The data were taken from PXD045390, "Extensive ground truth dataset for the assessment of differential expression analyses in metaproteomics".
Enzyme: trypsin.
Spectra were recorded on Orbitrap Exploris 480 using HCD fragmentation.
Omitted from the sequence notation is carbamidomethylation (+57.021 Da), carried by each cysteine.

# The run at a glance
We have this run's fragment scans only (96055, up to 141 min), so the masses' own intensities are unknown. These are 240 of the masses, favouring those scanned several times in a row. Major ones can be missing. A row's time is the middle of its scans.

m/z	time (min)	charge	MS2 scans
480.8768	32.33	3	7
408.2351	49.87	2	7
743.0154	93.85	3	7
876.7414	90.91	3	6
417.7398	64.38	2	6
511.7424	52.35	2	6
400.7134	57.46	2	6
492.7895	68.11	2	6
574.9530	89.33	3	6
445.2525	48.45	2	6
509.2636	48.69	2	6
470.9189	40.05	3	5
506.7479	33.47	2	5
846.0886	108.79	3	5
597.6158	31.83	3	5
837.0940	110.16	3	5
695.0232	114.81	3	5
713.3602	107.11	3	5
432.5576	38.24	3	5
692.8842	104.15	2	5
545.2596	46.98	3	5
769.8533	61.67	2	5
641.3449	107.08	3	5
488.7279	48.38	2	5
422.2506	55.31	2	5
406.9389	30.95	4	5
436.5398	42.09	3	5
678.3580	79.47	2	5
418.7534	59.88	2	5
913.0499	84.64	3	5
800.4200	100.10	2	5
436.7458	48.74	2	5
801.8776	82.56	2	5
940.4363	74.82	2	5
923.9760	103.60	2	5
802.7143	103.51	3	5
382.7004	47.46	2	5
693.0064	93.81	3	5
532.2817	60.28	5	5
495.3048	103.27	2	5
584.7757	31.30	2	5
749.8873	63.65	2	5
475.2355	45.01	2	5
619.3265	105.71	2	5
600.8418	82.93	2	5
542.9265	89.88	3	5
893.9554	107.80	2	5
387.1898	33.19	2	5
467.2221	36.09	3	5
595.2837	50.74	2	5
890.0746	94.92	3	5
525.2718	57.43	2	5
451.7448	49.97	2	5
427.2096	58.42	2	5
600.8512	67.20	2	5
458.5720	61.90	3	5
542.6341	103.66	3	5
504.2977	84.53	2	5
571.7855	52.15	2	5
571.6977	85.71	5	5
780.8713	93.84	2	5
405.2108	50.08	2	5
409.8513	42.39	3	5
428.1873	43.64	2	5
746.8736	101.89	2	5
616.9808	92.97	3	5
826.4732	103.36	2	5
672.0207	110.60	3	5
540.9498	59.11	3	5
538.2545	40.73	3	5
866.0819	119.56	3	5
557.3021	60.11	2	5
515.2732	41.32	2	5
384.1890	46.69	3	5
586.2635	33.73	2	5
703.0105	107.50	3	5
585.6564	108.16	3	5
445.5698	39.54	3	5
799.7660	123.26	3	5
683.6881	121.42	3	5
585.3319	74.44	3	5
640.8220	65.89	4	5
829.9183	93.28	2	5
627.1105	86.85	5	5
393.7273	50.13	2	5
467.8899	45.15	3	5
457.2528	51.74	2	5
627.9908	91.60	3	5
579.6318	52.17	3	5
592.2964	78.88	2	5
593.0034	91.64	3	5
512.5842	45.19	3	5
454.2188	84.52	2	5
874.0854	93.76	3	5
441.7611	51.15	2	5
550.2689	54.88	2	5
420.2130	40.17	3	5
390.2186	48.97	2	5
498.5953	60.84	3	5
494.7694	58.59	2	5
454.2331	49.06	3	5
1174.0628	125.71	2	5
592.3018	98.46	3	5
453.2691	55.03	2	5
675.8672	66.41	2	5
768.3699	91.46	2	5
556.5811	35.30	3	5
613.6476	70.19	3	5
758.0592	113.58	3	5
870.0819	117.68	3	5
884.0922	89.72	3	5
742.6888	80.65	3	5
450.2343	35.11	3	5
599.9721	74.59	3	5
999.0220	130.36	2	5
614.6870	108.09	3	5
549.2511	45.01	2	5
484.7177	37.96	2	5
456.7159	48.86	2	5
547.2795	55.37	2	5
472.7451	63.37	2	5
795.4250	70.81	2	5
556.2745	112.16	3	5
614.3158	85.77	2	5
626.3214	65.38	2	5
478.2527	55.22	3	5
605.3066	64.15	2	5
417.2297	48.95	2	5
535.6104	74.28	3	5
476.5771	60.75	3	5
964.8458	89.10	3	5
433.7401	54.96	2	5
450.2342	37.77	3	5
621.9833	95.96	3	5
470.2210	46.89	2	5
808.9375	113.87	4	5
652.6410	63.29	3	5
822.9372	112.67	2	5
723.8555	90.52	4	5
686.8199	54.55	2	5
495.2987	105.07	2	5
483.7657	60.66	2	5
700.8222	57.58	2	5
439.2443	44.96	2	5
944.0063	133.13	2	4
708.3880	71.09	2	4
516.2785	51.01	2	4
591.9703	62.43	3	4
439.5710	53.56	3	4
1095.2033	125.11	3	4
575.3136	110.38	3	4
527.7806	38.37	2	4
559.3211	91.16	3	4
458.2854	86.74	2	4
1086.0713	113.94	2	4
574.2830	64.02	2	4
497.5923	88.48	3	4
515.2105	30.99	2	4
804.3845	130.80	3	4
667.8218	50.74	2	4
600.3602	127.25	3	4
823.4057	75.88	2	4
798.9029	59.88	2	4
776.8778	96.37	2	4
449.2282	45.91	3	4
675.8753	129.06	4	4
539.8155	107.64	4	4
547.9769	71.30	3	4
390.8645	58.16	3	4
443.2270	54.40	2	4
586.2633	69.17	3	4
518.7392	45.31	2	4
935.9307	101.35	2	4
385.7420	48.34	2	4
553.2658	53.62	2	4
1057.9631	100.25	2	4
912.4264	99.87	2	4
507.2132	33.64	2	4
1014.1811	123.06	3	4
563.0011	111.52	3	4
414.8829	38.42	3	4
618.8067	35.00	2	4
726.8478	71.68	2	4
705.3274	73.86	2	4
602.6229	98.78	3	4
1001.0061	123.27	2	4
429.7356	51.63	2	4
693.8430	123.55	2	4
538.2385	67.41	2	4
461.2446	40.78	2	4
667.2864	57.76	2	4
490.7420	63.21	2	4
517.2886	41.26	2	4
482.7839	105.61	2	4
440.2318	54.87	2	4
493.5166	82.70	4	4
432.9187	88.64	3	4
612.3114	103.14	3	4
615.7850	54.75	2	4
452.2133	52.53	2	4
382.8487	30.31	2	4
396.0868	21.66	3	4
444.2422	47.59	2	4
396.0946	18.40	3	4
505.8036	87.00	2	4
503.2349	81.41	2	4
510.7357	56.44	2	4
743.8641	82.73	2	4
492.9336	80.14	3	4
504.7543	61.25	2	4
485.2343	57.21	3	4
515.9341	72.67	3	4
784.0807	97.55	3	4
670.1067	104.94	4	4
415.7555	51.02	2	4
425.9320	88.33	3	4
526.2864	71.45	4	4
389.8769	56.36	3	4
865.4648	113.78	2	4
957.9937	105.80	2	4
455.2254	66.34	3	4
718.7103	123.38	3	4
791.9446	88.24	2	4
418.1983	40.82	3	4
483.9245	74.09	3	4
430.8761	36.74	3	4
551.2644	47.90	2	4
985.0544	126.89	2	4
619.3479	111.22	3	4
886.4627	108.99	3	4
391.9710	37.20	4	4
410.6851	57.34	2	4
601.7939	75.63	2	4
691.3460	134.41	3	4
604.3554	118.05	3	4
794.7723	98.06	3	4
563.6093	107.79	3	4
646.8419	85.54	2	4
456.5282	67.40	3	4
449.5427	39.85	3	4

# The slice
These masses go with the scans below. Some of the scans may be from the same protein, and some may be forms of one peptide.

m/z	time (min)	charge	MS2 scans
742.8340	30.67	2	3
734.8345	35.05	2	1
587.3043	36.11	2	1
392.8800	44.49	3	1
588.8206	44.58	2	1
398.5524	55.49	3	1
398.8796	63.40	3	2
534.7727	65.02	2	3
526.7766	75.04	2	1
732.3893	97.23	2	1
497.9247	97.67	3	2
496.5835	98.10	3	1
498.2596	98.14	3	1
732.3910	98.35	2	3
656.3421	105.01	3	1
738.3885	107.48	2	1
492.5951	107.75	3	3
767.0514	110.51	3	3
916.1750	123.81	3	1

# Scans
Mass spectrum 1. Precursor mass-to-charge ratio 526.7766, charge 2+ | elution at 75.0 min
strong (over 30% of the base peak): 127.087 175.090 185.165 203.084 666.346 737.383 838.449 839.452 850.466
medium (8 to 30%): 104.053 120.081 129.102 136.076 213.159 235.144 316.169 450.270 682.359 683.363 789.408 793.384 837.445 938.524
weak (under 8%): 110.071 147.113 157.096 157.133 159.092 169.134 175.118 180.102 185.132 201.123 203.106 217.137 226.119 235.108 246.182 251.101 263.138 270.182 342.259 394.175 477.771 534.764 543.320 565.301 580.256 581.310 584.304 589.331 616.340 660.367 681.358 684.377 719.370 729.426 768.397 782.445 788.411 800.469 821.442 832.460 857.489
Assignments: y1+ at 147.113, y2+ at 246.182, y4+ at 450.270, y5+ at 565.301, y6+ at 666.346, y7+ at 737.383, y8+ at 850.466, b2+ at 203.084, b3+ at 316.169, y1-H2O+ at 129.102, y7-H2O+ at 719.370, y8-H2O+ at 832.460, a2+ at 175.090, imm M at 104.053, imm F at 120.081
Top candidate: AMLATDGFVK
Posterior probability: 0.99
Protein: Dihydrolipoyl dehydrogenase (lpdA, Q1MAX0, Rhizobium johnstonii)

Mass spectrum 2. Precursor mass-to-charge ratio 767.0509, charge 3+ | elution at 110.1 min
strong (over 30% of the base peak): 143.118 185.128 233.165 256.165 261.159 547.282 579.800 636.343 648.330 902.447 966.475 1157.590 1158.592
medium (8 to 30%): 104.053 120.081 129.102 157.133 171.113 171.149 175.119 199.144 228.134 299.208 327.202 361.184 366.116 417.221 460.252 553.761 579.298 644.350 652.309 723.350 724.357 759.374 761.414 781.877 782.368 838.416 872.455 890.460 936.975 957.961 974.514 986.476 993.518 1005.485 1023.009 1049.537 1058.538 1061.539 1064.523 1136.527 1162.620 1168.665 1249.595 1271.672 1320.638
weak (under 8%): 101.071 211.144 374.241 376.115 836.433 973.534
Assignments: none
Top candidate: no reliable match
Several fragments fit a peptide of similar m/z: GLGVAEVSHQAIMDELTSVADR (3+, m/z 766.72): b2+ at 171.113, y1+ at 175.119, b3+ at 228.134, b4+ at 327.202, y3+ at 361.184, y4+ at 460.252, y5+ at 547.282, y6+ at 648.330, y7+ at 761.414, y8+ at 890.460, y9+ at 1005.485, b11+ at 1049.537, y10+ at 1136.527, b12+ at 1162.620, y12+ at 1320.638

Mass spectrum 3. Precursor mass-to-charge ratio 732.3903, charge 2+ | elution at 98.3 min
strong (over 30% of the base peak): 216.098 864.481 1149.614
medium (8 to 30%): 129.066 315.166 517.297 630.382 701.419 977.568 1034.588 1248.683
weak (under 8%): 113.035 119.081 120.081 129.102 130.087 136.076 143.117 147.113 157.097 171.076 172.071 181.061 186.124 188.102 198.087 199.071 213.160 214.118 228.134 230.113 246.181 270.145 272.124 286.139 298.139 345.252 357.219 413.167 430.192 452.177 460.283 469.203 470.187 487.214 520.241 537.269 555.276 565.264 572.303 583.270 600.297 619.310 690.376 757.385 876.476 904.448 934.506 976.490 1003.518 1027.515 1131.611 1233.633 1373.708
Assignments: y1+ at 147.113, y2+ at 246.181, y3+ at 345.252, y5+ at 517.297, y6+ at 630.382, y7+ at 701.419, y8+ at 864.481, y9+ at 977.568, y10+ at 1034.588, y11+ at 1149.614, y12+ at 1248.683, b2+ at 216.098, b3+ at 315.166, b4+ at 430.192, b5+ at 487.214, b6+ at 600.297, y1-H2O+ at 129.102, y1-NH3+ at 130.087, y11-H2O+ at 1131.611, b2-H2O+ at 198.087, b2-NH3+ at 199.071, b3-NH3+ at 298.139, b4-NH3+ at 413.167, b5-H2O+ at 469.203, b5-NH3+ at 470.187, b6-NH3+ at 583.270, a2+ at 188.102, a6+ at 572.303, internal NV-CO at 186.124, internal NV at 214.118, internal VDG at 272.124, internal DGI at 286.139, imm Y at 136.076
Top candidate: TNVDGIYAIGDVVK
Posterior probability: 0.50
Lower-ranked matches: TNVDGIYALGDVVK - 0.50
The I/L forms fit the peaks equally well.
Protein: Dihydrolipoyl dehydrogenase (lpdA, Q1MAX0, Rhizobium johnstonii)

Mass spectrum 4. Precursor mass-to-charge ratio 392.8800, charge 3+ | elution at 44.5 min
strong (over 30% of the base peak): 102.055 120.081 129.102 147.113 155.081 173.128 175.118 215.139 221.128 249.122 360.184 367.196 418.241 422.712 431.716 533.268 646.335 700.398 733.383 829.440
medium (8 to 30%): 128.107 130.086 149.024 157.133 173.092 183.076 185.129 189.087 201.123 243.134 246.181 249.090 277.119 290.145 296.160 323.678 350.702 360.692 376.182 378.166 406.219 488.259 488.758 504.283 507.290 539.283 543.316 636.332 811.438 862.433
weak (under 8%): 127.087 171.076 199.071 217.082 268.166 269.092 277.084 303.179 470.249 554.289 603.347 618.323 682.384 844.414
Assignments: y1+ at 147.113, y4+ at 376.182, y6+ at 603.347, y7+ at 700.398, y7++ at 350.702, y8+ at 829.440, y9++ at 488.758, y10++ at 539.283, b2+ at 201.123, y1-H2O+ at 129.102, y1-NH3+ at 130.086, y7-H2O+ at 682.384, y8-H2O++ at 406.219, a2+ at 173.128, internal TFE at 378.166, internal PVKGGD at 554.289, imm E at 102.055, imm F at 120.081
Top candidate: VTFEPVKGGDK
Posterior probability: 0.99
Protein: Dihydrolipoyl dehydrogenase (lpdA, Q1MAX0, Rhizobium johnstonii)

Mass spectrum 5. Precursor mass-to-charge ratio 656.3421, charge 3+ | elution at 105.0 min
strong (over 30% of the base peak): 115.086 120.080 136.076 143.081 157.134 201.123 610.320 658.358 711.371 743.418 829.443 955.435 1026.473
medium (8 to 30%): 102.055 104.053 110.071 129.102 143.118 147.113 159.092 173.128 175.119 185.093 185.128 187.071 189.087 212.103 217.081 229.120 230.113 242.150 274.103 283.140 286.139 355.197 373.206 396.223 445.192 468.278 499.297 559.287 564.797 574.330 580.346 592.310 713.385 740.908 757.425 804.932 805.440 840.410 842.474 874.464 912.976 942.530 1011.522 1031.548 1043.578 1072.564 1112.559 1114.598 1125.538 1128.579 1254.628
Assignments: y1+ at 175.119, y5+ at 499.297, y7+ at 743.418, y8+ at 874.464, y9+ at 1011.522, y10+ at 1112.559, y11++ at 592.310, y12+ at 1254.628, y14++ at 740.908, y16++ at 804.932, y18++ at 912.976, b2+ at 143.081, b3+ at 230.113, b8+ at 713.385, b3-H2O+ at 212.103, a2+ at 115.086, internal GAL at 242.150, internal SEG at 274.103, imm E at 102.055, imm M at 104.053, imm H at 110.071, imm F at 120.080, y16++ isotope at 805.440
Top candidate: AASEGALIAATHMPFPGLGR
Posterior probability: 0.99
Protein: Metallo-beta-lactamase family methyl parathion hydrolase (RL1203, Q1MK11, Rhizobium johnstonii)

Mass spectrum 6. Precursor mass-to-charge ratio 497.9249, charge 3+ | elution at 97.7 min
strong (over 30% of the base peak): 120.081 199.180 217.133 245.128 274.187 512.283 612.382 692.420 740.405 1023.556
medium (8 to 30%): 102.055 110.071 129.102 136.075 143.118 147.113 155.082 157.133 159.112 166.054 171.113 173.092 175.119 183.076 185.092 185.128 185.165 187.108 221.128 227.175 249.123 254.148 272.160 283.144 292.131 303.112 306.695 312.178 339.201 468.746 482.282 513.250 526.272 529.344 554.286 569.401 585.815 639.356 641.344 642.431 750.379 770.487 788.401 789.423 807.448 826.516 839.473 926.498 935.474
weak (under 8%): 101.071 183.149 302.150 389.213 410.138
Assignments: y1+ at 166.054, y2+ at 303.112, y4+ at 513.250, y5+ at 641.344, y7+ at 935.474, y9++ at 554.286, b2-H2O+ at 183.076, a1+ at 102.055, a2+ at 173.092, imm H at 110.071, imm F at 120.081
Top candidate: EAALATFFKPIHM(+15.99)
Posterior probability: 0.99
Protein: Dihydrolipoyl dehydrogenase (lpdA, Q1MAX0, Rhizobium johnstonii)
Looks chimeric with: LLPFPSVTLHDVR (3+, m/z 498.62): y1+ at 175.119, b2+ at 227.175, y2+ at 274.187, y3+ at 389.213, y4+ at 526.272, y5+ at 639.356, y6+ at 740.405, y7+ at 839.473, y9+ at 1023.556

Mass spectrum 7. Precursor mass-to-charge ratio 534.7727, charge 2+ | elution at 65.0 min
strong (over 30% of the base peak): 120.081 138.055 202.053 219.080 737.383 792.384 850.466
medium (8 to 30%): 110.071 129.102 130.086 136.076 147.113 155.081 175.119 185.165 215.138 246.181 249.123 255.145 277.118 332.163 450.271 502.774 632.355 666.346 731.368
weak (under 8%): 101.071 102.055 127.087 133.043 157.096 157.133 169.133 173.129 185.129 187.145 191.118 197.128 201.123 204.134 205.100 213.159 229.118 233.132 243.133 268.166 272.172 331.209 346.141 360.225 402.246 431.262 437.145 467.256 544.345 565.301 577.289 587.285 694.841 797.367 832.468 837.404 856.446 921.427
Compared with scan 1, the neutral mass is about 15.99 Da heavier. Shared peaks include that scan's y1+, y2+, y4+, y5+, y6+, y7+ and y8+. Moved by the same mass: that scan's b2+ to 219.080, b3+ to 332.163.
Assignments: y1+ at 147.113, y2+ at 246.181, y4+ at 450.271, y5+ at 565.301, y6+ at 666.346, y7+ at 737.383, y8+ at 850.466, b2+ at 219.080, b3+ at 332.163, y1-H2O+ at 129.102, y1-NH3+ at 130.086, b2-CH4SO+ at 155.081, b3-CH4SO+ at 268.166, p-CH4SO++ at 502.774, imm F at 120.081
Top candidate: AM(+15.99)LATDGFVK
Posterior probability: 0.99
Protein: Dihydrolipoyl dehydrogenase (lpdA, Q1MAX0, Rhizobium johnstonii)

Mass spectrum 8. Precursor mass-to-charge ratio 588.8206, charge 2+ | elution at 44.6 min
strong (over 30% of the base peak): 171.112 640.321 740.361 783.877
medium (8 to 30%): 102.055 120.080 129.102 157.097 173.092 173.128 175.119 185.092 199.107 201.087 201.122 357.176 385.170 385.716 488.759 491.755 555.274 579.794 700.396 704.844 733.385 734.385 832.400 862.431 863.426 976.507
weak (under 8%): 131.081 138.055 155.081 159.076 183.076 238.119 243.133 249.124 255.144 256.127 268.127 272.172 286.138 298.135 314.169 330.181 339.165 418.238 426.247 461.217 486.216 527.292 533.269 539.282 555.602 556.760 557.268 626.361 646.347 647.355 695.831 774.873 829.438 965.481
Same neutral mass as scan 4, at another charge and at about the same time. Recurring here: scan 4's b2+, y7+, y8+, y9++ and y10++.
Assignments: y7+ at 700.396, y8+ at 829.438, y9+ at 976.507, y9++ at 488.759, y10++ at 539.282, b2+ at 201.122, y1-H2O+ at 129.102, b3-H2O+ at 330.181, a2+ at 173.128, imm E at 102.055, imm F at 120.080
Top candidate: VTFEPVKGGDK
Posterior probability: 0.90
Protein: Dihydrolipoyl dehydrogenase (lpdA, Q1MAX0, Rhizobium johnstonii)
Looks chimeric with: EALESLDKDR (2+, m/z 588.30): y1+ at 175.119, b2+ at 201.087, b3+ at 314.169, y3+ at 418.238, y4+ at 533.269, y5+ at 646.347, y6+ at 733.385

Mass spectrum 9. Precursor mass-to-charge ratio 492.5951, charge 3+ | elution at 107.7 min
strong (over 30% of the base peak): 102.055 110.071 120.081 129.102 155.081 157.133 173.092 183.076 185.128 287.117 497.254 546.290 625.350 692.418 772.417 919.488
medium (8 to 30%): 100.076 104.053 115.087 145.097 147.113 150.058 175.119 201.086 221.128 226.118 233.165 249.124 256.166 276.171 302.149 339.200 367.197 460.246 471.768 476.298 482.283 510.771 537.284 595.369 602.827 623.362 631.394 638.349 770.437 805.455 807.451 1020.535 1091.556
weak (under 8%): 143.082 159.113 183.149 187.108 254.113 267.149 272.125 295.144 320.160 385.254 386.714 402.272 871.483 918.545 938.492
Against scan 6, the neutral mass is about 15.99 Da lighter. Moved by the same mass: scan 6's y1+ to 150.058, y2+ to 287.117, y4+ to 497.254, y5+ to 625.350, y7+ to 919.488.
Assignments: y1+ at 150.058, y2+ at 287.117, y4+ at 497.254, y5+ at 625.350, y6+ at 772.417, y6++ at 386.714, y7+ at 919.488, y7++ at 460.246, y8+ at 1020.535, y8++ at 510.771, y9+ at 1091.556, y9++ at 546.290, y10++ at 602.827, y11++ at 638.349, b2+ at 201.086, b3+ at 272.125, y9-H2O++ at 537.284, b2-H2O+ at 183.076, b3-H2O+ at 254.113, b4-H2O+ at 367.197, a1+ at 102.055, a2+ at 173.092, internal AA-CO at 115.087, internal AA at 143.082, internal AL-CO at 157.133, internal AL at 185.128, internal TF-CO at 221.128, internal TF at 249.124, internal AAL at 256.166, internal FF-CO at 267.149, internal FK at 276.171, internal FF at 295.144, internal ATF-H2O at 302.149, internal ATF at 320.160, internal KPIH at 476.298, imm M at 104.053, imm H at 110.071, imm F at 120.081
Top candidate: EAALATFFKPIHM
Posterior probability: 0.99
Protein: Dihydrolipoyl dehydrogenase (lpdA, Q1MAX0, Rhizobium johnstonii)

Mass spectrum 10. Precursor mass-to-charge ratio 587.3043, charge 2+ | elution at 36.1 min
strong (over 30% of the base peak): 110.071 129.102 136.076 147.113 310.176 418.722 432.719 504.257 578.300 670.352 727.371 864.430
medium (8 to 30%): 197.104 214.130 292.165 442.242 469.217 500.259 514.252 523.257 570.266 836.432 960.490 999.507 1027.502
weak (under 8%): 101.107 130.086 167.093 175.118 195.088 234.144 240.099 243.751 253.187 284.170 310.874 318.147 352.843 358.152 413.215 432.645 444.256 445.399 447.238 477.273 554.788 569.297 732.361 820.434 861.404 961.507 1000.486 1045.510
Assignments: y1+ at 147.113, y2+ at 310.176, y3+ at 447.238, y4+ at 504.257, y6+ at 732.361, y7+ at 861.404, y8+ at 960.490, b2+ at 214.130, b4+ at 442.242, b6+ at 670.352, b7+ at 727.371, b8+ at 864.430, b8++ at 432.719, b9+ at 1027.502, b9++ at 514.252, y1-H2O+ at 129.102, y1-NH3+ at 130.086, y2-H2O+ at 292.165, b2-NH3+ at 197.104, a8+ at 836.432, a9+ at 999.507, p-H2O++ at 578.300, internal GH-CO at 167.093, internal GH at 195.088, internal GHY at 358.152, imm K at 101.107, imm H at 110.071, imm Y at 136.076
Top candidate: GRVEIDGHYK
Posterior probability: 0.99
Protein: Dihydrolipoyl dehydrogenase (lpdA, Q1MAX0, Rhizobium johnstonii)

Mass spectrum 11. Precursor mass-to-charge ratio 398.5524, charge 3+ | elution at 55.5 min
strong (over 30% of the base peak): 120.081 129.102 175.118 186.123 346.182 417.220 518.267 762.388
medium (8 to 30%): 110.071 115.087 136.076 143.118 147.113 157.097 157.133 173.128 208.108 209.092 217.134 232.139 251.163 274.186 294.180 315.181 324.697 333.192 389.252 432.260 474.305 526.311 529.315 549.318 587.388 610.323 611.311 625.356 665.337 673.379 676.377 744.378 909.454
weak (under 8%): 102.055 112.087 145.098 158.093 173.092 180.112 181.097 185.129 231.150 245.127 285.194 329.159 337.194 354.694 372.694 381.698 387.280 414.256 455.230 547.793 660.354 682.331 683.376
Assignments: y1+ at 175.118, y2+ at 232.139, y3+ at 346.182, y4+ at 417.220, y5+ at 518.267, y6+ at 665.337, y7+ at 762.388, y7++ at 381.698, y8+ at 909.454, y8++ at 455.230, y10++ at 547.793, b2+ at 157.097, b3+ at 285.194, b4+ at 432.260, b5+ at 529.315, b6+ at 676.377, y1-NH3+ at 158.093, y3-NH3+ at 329.159, y7-H2O+ at 744.378, y7-H2O++ at 372.694, a2+ at 129.102, internal TA-CO at 145.098, internal TA at 173.092, internal GK at 186.123, internal FP-CO at 217.134, internal FP at 245.127, internal GKF at 333.192, imm R-NH3 at 112.087, imm F at 120.081
Top candidate: VGKFPFTANGR
Posterior probability: 0.99
Protein: Dihydrolipoyl dehydrogenase (lpdA, Q1MAX0, Rhizobium johnstonii)

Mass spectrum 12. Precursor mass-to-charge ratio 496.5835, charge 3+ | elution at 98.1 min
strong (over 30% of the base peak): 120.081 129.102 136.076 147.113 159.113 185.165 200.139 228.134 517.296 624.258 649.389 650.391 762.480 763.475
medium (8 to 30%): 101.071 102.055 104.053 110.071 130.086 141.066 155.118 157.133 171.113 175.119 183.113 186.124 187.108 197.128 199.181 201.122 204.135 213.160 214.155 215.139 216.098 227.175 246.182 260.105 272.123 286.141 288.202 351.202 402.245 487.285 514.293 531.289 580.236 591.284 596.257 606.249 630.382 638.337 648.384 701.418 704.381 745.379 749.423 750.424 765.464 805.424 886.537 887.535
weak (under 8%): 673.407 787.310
Assignments: y1+ at 147.113, y2+ at 246.182, y5+ at 517.296, y6+ at 630.382, y7+ at 701.418, b2+ at 216.098, b6+ at 624.258, b7+ at 787.310, y1-H2O+ at 129.102, y1-NH3+ at 130.086, b6-H2O+ at 606.249, internal GDV at 272.123, internal IGD at 286.141, imm Y at 136.076
Top candidate: TNVDGIYAIGDVVK and an aluminium ion in place of three protons (+23.958 Da), position not fixed by the fragments
Posterior probability: 0.45
Lower-ranked matches: TNVDGIYALGDVVK with an aluminium ion in place of three protons (+23.958 Da) (unlocalised) - 0.45
The I/L forms fit the peaks equally well.
Protein: Dihydrolipoyl dehydrogenase (lpdA, Q1MAX0, Rhizobium johnstonii)

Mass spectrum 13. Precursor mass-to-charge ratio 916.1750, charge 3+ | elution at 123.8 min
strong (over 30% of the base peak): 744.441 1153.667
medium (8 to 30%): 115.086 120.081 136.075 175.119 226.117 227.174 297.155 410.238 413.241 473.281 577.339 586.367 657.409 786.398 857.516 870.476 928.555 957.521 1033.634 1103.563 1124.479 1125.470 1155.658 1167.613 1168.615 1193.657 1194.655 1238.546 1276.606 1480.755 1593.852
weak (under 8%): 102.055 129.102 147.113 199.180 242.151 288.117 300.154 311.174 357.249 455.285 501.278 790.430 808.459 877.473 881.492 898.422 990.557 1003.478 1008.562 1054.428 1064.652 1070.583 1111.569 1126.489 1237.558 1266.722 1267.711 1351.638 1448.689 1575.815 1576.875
Assignments: y1+ at 175.119, y4+ at 473.281, y5+ at 586.367, y6+ at 657.409, y7+ at 744.441, y8+ at 857.516, y9+ at 928.555, y11+ at 1153.667, y11++ at 577.339, b2+ at 227.174, b4+ at 455.285, b9+ at 808.459, b11+ at 1008.562, b13+ at 1193.657, b16+ at 1480.755, b17+ at 1593.852, b10-H2O+ at 877.473, b11-H2O+ at 990.557, b17-H2O+ at 1575.815, a2+ at 199.180, internal PQ at 226.117, internal LQ at 242.151, internal TGE at 288.117, internal PQA at 297.155, internal IDA at 300.154, internal LPQA at 410.238, internal LIDA at 413.241, imm E at 102.055, b13+ isotope at 1194.655
Top candidate: ILIDAGPAGSIGQTGELPQALSALGLQR
Posterior probability: 0.99
Protein: Metallo-beta-lactamase family methyl parathion hydrolase (RL1203, Q1MK11, Rhizobium johnstonii)

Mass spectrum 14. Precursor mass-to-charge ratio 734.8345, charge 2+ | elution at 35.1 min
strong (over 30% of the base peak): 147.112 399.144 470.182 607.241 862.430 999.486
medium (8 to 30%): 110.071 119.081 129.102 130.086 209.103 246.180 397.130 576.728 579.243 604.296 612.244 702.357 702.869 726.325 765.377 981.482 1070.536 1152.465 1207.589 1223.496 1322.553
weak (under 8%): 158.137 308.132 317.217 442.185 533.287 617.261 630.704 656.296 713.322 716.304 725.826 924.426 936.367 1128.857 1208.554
Assignments: y1+ at 147.112, y2+ at 246.180, y3+ at 317.217, y5+ at 533.287, y7+ at 765.377, y8+ at 862.430, y9+ at 999.486, y10+ at 1070.536, y11+ at 1207.589, y11++ at 604.296, b3+ at 399.144, b4+ at 470.182, b5+ at 607.241, b8+ at 936.367, b10+ at 1152.465, b10++ at 576.728, b11+ at 1223.496, b11++ at 612.244, b12+ at 1322.553, y1-H2O+ at 129.102, y1-NH3+ at 130.086, y9-H2O+ at 981.482, a4+ at 442.185, a5+ at 579.243, p-H2O++ at 725.826, p-NH3++ at 726.325, internal HA at 209.103, internal PTMSEA at 617.261, imm H at 110.071
Top candidate: TCHAHPTMSEAVK
Posterior probability: 0.99
Protein: Dihydrolipoyl dehydrogenase (lpdA, Q1MAX0, Rhizobium johnstonii)

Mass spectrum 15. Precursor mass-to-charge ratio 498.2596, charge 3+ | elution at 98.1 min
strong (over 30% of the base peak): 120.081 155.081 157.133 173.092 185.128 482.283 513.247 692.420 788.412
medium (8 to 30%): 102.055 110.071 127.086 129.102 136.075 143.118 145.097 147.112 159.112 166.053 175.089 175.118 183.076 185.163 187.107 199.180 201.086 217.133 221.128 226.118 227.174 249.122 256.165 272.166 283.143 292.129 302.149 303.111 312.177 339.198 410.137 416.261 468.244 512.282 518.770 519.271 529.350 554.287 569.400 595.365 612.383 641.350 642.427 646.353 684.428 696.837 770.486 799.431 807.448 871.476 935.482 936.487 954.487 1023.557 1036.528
Assignments: y1+ at 166.053, y2+ at 303.111, y4+ at 513.247, y5+ at 641.350, y6+ at 788.412, y7+ at 935.482, y7++ at 468.244, y8+ at 1036.528, y8++ at 518.770, y9++ at 554.287, y11++ at 646.353, b2+ at 201.086, b2-H2O+ at 183.076, a1+ at 102.055, a2+ at 173.092, internal AAL at 256.165, imm H at 110.071, imm F at 120.081, y8++ isotope at 519.271, y7+ isotope at 936.487
Top candidate: EAALATFFKPIHM(+15.99) selected as M+1
Posterior probability: 0.99
Protein: Dihydrolipoyl dehydrogenase (lpdA, Q1MAX0, Rhizobium johnstonii)

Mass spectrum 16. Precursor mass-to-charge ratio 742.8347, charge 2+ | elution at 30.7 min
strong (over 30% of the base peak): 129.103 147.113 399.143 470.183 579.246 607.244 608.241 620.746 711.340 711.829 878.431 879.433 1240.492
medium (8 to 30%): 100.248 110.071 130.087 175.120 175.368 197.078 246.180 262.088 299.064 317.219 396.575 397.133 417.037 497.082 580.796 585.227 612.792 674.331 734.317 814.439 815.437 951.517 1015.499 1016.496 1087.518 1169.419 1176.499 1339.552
Relative to scan 14, the neutral mass is about 16.00 Da heavier. Shared peaks include that scan's b3+, b4+, b5+, y1+, y2+ and y3+. Moved by the same mass: scan 14's y8+ to 878.431, y9+ to 1015.499.
Assignments: y1+ at 147.113, y2+ at 246.180, y3+ at 317.219, y8+ at 878.431, y9+ at 1015.499, b2+ at 262.088, b3+ at 399.143, b4+ at 470.183, b5+ at 607.244, y1-H2O+ at 129.103, y1-NH3+ at 130.087, a5+ at 579.246, p-NH3++ at 734.317, imm H at 110.071
Top candidate: TCHAHPTM(+15.99)SEAVK
Posterior probability: 0.99
Protein: Dihydrolipoyl dehydrogenase (lpdA, Q1MAX0, Rhizobium johnstonii)

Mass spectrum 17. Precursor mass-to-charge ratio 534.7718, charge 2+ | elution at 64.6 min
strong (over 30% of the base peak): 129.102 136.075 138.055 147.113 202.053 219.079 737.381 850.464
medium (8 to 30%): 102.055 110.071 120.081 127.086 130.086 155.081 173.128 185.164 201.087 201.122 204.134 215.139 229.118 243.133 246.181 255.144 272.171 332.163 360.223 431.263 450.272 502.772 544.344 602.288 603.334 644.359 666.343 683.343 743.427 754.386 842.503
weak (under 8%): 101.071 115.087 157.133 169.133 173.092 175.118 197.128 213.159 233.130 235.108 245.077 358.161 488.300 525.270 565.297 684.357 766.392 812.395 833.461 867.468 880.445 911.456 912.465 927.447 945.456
Same precursor as scan 7 and at about the same time. The peaks in common include that scan's b3+, y1+, y2+, y4+, y5+, y6+, y7+ and y8+.
Assignments: y1+ at 147.113, y2+ at 246.181, y4+ at 450.272, y5+ at 565.297, y6+ at 666.343, y7+ at 737.381, y8+ at 850.464, b2+ at 219.079, b3+ at 332.163, y1-H2O+ at 129.102, y1-NH3+ at 130.086, b2-CH4SO+ at 155.081, p-CH4SO++ at 502.772, imm F at 120.081
Top candidate: AM(+15.99)LATDGFVK
Posterior probability: 0.99
Protein: Dihydrolipoyl dehydrogenase (lpdA, Q1MAX0, Rhizobium johnstonii)
Looks chimeric with: LKTEQEDTILAGVGK (3+, m/z 534.63): y2+ at 204.134, y4+ at 360.223, y5+ at 431.263, y6+ at 544.344, b8+ at 945.456

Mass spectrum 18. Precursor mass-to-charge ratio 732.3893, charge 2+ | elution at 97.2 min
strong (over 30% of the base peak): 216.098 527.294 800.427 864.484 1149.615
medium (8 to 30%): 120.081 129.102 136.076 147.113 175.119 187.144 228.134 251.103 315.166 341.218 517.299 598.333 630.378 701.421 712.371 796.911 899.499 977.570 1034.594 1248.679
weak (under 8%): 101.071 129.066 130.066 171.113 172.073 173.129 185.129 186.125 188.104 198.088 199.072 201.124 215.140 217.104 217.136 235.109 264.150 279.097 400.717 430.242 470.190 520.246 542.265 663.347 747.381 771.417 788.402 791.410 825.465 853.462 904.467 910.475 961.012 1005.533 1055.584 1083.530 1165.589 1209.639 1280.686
Assignments: y1+ at 147.113, y5+ at 517.299, y6+ at 630.378, y7+ at 701.421, y8+ at 864.484, y9+ at 977.570, y10+ at 1034.594, y11+ at 1149.615, y12+ at 1248.679, b2+ at 216.098, b3+ at 315.166, y1-H2O+ at 129.102, b2-H2O+ at 198.088, b2-NH3+ at 199.072, b5-NH3+ at 470.190, a2+ at 188.104, internal GI at 171.113, internal AI at 185.129, internal YA at 235.109, imm Y at 136.076
Top candidate: TNVDGIYAIGDVVK
Posterior probability: 0.50
Lower-ranked matches: TNVDGIYALGDVVK - 0.50
The I/L forms fit the peaks equally well.
Protein: Dihydrolipoyl dehydrogenase (lpdA, Q1MAX0, Rhizobium johnstonii)

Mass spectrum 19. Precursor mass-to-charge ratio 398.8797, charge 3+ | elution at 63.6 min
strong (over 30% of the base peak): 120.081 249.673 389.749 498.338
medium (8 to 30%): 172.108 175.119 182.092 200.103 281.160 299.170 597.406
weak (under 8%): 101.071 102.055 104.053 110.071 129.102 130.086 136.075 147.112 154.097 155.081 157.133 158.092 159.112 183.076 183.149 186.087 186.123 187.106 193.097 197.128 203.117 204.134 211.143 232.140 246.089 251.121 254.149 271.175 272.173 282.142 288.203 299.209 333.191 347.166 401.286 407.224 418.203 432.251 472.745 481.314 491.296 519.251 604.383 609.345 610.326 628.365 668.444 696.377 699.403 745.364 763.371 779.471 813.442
Relative to scan 11, this peptide measures about 0.98 Da heavier. The peaks in common include scan 11's y1+ and y2+. Moved by the same mass: scan 11's y3+ to 347.166, y4+ to 418.203, y5+ to 519.251, y7+ to 763.371.
Assignments: y1+ at 175.119, y2+ at 232.140, y3+ at 347.166, y4+ at 418.203, y5+ at 519.251, y7+ at 763.371, y1-NH3+ at 158.092, y5-H2O++ at 251.121, y7-H2O+ at 745.364, a2+ at 129.102, imm F at 120.081
Top candidate: VGKFPFTAN(+0.98)GR
Posterior probability: 0.85
Protein: Dihydrolipoyl dehydrogenase (lpdA, Q1MAX0, Rhizobium johnstonii)

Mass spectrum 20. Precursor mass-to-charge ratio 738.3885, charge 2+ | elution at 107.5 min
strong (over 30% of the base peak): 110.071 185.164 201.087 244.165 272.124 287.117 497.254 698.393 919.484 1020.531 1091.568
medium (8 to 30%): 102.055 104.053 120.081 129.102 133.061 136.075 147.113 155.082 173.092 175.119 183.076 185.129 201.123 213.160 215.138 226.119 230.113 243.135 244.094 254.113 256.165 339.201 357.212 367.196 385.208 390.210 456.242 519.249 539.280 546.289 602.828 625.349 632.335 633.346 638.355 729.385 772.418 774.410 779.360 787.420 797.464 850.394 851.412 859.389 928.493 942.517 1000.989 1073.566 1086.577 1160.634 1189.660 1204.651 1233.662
The same neutral mass as scan 9, at another charge and at about the same time. Recurring here: scan 9's y5+, y6+, y7+, y8+, y9+, y9++, y10++ and y11++.
Assignments: y2+ at 287.117, y4+ at 497.254, y5+ at 625.349, y6+ at 772.418, y7+ at 919.484, y8+ at 1020.531, y9+ at 1091.568, y9++ at 546.289, y10+ at 1204.651, y10++ at 602.828, y11++ at 638.355, b2+ at 201.087, b3+ at 272.124, b4+ at 385.208, b5+ at 456.242, b11+ at 1189.660, y9-H2O+ at 1073.566, b2-H2O+ at 183.076, b3-H2O+ at 254.113, b4-H2O+ at 367.196, b6-H2O+ at 539.280, a1+ at 102.055, a2+ at 173.092, a4+ at 357.212, p-H2O++ at 729.385, internal AL at 185.129, internal AAL at 256.165, imm M at 104.053, imm H at 110.071, imm F at 120.081
Top candidate: EAALATFFKPIHM
Posterior probability: 0.99
Protein: Dihydrolipoyl dehydrogenase (lpdA, Q1MAX0, Rhizobium johnstonii)

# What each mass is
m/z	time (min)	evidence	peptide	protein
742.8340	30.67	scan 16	TCHAHPTM(+15.99)SEAVK	lpdA
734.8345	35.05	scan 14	TCHAHPTMSEAVK	lpdA
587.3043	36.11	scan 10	GRVEIDGHYK	lpdA
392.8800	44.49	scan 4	VTFEPVKGGDK	lpdA
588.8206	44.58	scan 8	VTFEPVKGGDK	lpdA
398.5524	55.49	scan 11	VGKFPFTANGR	lpdA
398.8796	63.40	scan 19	VGKFPFTAN(+0.98)GR	lpdA
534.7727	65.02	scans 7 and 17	AM(+15.99)LATDGFVK	lpdA
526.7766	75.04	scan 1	AMLATDGFVK	lpdA
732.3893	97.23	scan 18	TNVDGIYAIGDVVK (I or L uncertain)	lpdA
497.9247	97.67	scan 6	EAALATFFKPIHM(+15.99)	lpdA
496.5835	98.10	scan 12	TNVDGIYAIGDVVK with an aluminium ion in place of three protons (+23.958 Da) (unlocalised) (I or L uncertain)	lpdA
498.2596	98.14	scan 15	EAALATFFKPIHM(+15.99) selected as M+1	lpdA
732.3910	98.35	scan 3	TNVDGIYAIGDVVK (I or L uncertain)	lpdA
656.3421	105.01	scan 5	AASEGALIAATHMPFPGLGR	Metallo-beta-lactamase family methyl parathion hydrolase (Q1MK11)
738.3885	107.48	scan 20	EAALATFFKPIHM	lpdA
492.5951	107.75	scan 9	EAALATFFKPIHM	lpdA
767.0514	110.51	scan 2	unknown	-
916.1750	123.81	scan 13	ILIDAGPAGSIGQTGELPQALSALGLQR	Metallo-beta-lactamase family methyl parathion hydrolase (Q1MK11)

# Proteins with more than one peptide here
- Scans 1, 3, 4, 6, 7, 8, 9, 10, 11, 12, 14, 15, 16, 17, 18, 19 and 20: 7 peptides of Dihydrolipoyl dehydrogenase (lpdA, Q1MAX0, Rhizobium johnstonii). These scans cover residues 251-261, 295-318, 378-388, 391-400 and 443-468 of its 468 residues.
- Scans 5 and 13: 2 peptides of Metallo-beta-lactamase family methyl parathion hydrolase (RL1203, Q1MK11, Rhizobium johnstonii). These scans cover residues 116-143 and 292-311 of its 330 residues.